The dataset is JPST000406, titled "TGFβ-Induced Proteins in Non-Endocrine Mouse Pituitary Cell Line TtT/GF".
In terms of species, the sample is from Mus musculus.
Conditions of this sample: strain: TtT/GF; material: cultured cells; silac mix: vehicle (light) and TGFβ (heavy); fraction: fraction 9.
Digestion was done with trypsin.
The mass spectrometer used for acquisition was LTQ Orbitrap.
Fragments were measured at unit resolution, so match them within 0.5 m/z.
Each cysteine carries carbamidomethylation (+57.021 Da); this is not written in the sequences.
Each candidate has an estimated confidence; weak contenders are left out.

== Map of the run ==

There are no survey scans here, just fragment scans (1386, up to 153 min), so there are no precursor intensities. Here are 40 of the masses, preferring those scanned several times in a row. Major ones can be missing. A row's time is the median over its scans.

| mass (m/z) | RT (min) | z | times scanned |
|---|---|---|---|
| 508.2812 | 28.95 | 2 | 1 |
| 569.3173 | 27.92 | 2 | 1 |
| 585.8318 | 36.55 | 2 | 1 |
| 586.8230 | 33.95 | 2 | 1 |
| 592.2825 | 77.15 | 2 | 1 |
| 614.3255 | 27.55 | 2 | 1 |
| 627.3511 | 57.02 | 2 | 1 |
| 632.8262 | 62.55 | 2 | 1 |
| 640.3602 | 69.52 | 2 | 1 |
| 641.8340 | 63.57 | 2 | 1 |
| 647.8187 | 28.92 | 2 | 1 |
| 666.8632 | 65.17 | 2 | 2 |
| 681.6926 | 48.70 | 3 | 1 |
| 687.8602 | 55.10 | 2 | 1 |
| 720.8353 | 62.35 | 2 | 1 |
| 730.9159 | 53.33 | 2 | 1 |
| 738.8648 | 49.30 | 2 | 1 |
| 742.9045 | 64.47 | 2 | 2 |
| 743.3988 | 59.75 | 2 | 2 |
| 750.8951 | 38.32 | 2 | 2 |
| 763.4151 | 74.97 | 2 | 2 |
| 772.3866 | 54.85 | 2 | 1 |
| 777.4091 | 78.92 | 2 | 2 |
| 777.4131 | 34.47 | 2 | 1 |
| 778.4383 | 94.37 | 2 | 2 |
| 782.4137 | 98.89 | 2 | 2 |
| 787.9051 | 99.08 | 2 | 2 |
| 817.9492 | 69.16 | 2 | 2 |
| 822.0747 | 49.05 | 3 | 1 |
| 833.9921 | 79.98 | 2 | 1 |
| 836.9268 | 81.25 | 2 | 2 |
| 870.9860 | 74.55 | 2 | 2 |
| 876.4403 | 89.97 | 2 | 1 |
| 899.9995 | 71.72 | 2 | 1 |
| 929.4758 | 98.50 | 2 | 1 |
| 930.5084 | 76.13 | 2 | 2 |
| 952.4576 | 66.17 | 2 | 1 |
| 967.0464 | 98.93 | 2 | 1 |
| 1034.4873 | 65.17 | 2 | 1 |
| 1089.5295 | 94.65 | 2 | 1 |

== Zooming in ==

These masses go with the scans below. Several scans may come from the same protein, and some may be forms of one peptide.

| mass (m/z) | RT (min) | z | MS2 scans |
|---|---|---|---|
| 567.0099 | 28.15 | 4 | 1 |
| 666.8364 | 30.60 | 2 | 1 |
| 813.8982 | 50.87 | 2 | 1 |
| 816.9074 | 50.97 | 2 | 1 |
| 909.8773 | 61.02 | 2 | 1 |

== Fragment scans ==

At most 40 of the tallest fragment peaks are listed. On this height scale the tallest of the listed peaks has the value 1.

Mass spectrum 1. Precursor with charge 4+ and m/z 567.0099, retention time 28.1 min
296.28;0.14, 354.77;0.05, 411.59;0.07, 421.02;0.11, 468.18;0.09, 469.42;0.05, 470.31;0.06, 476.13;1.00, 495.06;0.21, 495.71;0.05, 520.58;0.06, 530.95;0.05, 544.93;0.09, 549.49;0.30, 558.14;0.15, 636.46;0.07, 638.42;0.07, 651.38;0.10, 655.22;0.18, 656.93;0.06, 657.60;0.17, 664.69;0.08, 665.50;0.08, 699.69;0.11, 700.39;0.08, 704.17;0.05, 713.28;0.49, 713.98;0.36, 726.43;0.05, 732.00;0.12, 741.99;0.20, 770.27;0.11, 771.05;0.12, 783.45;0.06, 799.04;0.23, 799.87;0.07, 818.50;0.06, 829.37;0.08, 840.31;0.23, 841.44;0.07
Call: APK[Label:13C(6)]PDGPGGGPGGSHMGGNYGDDR[Label:13C(6)] [0.99]
Peak assignments: y2 (296.28) | b10²⁺ (421.02) | y4 (468.18) | y14³⁺ (476.13) | y15³⁺ (495.06) | y9²⁺ (495.71) | y12²⁺ (636.46) | b15²⁺ (638.42) | b7-H2O (651.38) | y21³⁺ (655.22) | b22³⁺ (657.60) | y13²⁺ (664.69) | y22³⁺ (699.69) | y14²⁺ (713.28) | b8 (726.43) | y15²⁺ (741.99) | y16²⁺ (770.27) | b9 (783.45) | y17²⁺ (799.04) | b10 (840.31) | b10 isotope (841.44)

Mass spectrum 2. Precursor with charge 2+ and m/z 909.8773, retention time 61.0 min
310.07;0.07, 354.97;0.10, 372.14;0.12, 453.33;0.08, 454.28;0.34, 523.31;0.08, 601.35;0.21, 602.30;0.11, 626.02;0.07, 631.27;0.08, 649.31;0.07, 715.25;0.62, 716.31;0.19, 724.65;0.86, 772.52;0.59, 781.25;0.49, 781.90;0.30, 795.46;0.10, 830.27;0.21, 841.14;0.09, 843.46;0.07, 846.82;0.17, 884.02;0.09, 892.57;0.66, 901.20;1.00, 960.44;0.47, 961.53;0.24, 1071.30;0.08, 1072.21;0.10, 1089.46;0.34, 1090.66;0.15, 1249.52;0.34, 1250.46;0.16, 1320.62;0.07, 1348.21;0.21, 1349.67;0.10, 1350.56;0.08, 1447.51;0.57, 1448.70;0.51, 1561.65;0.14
Call: CPNPTCENMNFSWR[Label:13C(6)] [0.99]
Peak assignments: b3-NH3 (354.97) | b3 (372.14) | y3 (454.28) | y4 (601.35) | y4 isotope (602.30) | y5 (715.25) | y5 isotope (716.31) | y11²⁺ (724.65) | y12-H2O²⁺ (772.52) | y12²⁺ (781.25) | y13²⁺ (830.27) | parent-H2O²⁺ (901.20) | y7 (960.44) | y7 isotope (961.53) | y8 (1089.46) | y8 isotope (1090.66) | y9 (1249.52) | y9 isotope (1250.46) | y10 (1350.56) | y11 (1447.51) | y11 isotope (1448.70) | y12 (1561.65)

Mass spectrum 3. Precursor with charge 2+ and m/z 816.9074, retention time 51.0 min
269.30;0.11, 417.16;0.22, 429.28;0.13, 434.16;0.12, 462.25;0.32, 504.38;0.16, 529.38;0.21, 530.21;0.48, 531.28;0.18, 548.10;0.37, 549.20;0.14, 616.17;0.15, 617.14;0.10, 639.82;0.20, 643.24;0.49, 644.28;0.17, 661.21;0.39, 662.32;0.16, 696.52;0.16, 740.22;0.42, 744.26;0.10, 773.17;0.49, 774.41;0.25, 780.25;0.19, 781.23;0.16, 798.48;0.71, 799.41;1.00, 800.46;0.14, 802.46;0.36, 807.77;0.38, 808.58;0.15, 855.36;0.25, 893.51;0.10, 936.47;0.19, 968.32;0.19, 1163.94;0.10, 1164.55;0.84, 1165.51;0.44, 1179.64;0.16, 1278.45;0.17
Call: GPSLNPVLDYDHGSR[Label:13C(6)] [0.99]
Peak assignments: y4 (462.25) | b6-H2O (548.10) | y11²⁺ (639.82) | y12²⁺ (696.52) | y6 (740.22) | parent-H2O²⁺ (807.77) | y7 (855.36) | b9 (893.51) | y8 (968.32) | y10 (1164.55) | y10 isotope (1165.51) | y11 (1278.45)

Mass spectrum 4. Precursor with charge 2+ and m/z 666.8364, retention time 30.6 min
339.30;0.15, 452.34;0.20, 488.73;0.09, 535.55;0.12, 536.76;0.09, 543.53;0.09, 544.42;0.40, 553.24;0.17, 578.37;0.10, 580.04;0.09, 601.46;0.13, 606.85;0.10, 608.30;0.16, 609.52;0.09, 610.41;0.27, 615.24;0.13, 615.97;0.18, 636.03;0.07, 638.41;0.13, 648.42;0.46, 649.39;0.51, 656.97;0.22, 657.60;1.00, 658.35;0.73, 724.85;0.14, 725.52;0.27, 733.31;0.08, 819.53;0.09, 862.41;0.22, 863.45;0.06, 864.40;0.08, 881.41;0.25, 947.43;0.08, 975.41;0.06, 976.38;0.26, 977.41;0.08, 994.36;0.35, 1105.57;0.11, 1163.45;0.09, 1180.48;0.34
Call: LNENHSGELWK[Label:13C(6)] [0.99]
Peak assignments: y2 (339.30) | y3 (452.34) | y8²⁺ or b9-H2O²⁺ (488.73) | y9-H2O²⁺ (544.42) | y9²⁺ (553.24) | b5 (608.30) | y10²⁺ (610.41) | y5 (638.41) | parent-H2O²⁺ (657.60) | y6 (725.52) | y7 (862.41) | b8-NH3 (864.40) | b8 (881.41) | y8 or b9-H2O (976.38) | b9 (994.36) | y9 (1105.57) | b10-NH3 (1163.45) | b10 (1180.48)

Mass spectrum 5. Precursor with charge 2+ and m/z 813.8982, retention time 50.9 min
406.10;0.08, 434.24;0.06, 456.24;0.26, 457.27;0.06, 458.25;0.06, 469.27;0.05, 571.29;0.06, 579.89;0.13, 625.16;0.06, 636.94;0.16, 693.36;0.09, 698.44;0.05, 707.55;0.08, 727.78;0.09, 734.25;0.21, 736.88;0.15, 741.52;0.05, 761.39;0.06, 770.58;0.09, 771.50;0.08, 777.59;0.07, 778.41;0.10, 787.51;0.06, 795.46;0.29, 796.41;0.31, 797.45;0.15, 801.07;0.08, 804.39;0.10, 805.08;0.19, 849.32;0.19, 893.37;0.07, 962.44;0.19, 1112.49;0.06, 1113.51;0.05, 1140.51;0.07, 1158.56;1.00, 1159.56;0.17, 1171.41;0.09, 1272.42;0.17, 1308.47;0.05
Against scan 3, the neutral mass is about 6.02 Da lighter. Shared peaks include that scan's b9. Shifted by that mass: that scan's y4 to 456.24, y6 to 734.25, y7 to 849.32, y8 to 962.44, y10 to 1158.56.
Call: GPSLNPVLDYDHGSR [0.99]
Peak assignments: y4 (456.24) | y4 isotope (457.27) | b5 (469.27) | y5 (571.29) | y10²⁺ (579.89) | y11²⁺ (636.94) | y12²⁺ (693.36) | y13-H2O²⁺ (727.78) | y6 (734.25) | y13²⁺ (736.88) | b8-NH3 (761.39) | b8 (778.41) | parent-H2O²⁺ (805.08) | y7 (849.32) | b9 (893.37) | y8 (962.44) | y10-H2O (1140.51) | y10 (1158.56) | y10 isotope (1159.56) | b11 (1171.41) | y11 (1272.42) | b12 (1308.47)

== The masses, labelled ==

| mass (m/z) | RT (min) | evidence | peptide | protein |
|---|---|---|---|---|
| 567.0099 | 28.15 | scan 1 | APK[Label:13C(6)]PDGPGGGPGGSHMGGNYGDDR[Label:13C(6)] | Fus |
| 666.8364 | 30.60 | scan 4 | LNENHSGELWK[Label:13C(6)] | Ilk |
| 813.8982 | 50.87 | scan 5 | GPSLNPVLDYDHGSR | Matr3 |
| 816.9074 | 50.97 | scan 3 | GPSLNPVLDYDHGSR[Label:13C(6)] | Matr3 |
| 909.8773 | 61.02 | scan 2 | CPNPTCENMNFSWR[Label:13C(6)] | Fus |

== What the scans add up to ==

- Scans 1 and 2: 2 peptides of RNA-binding protein FUS (Fus, P56959). These scans cover residues 421-434 and 442-465 of its 518 residues.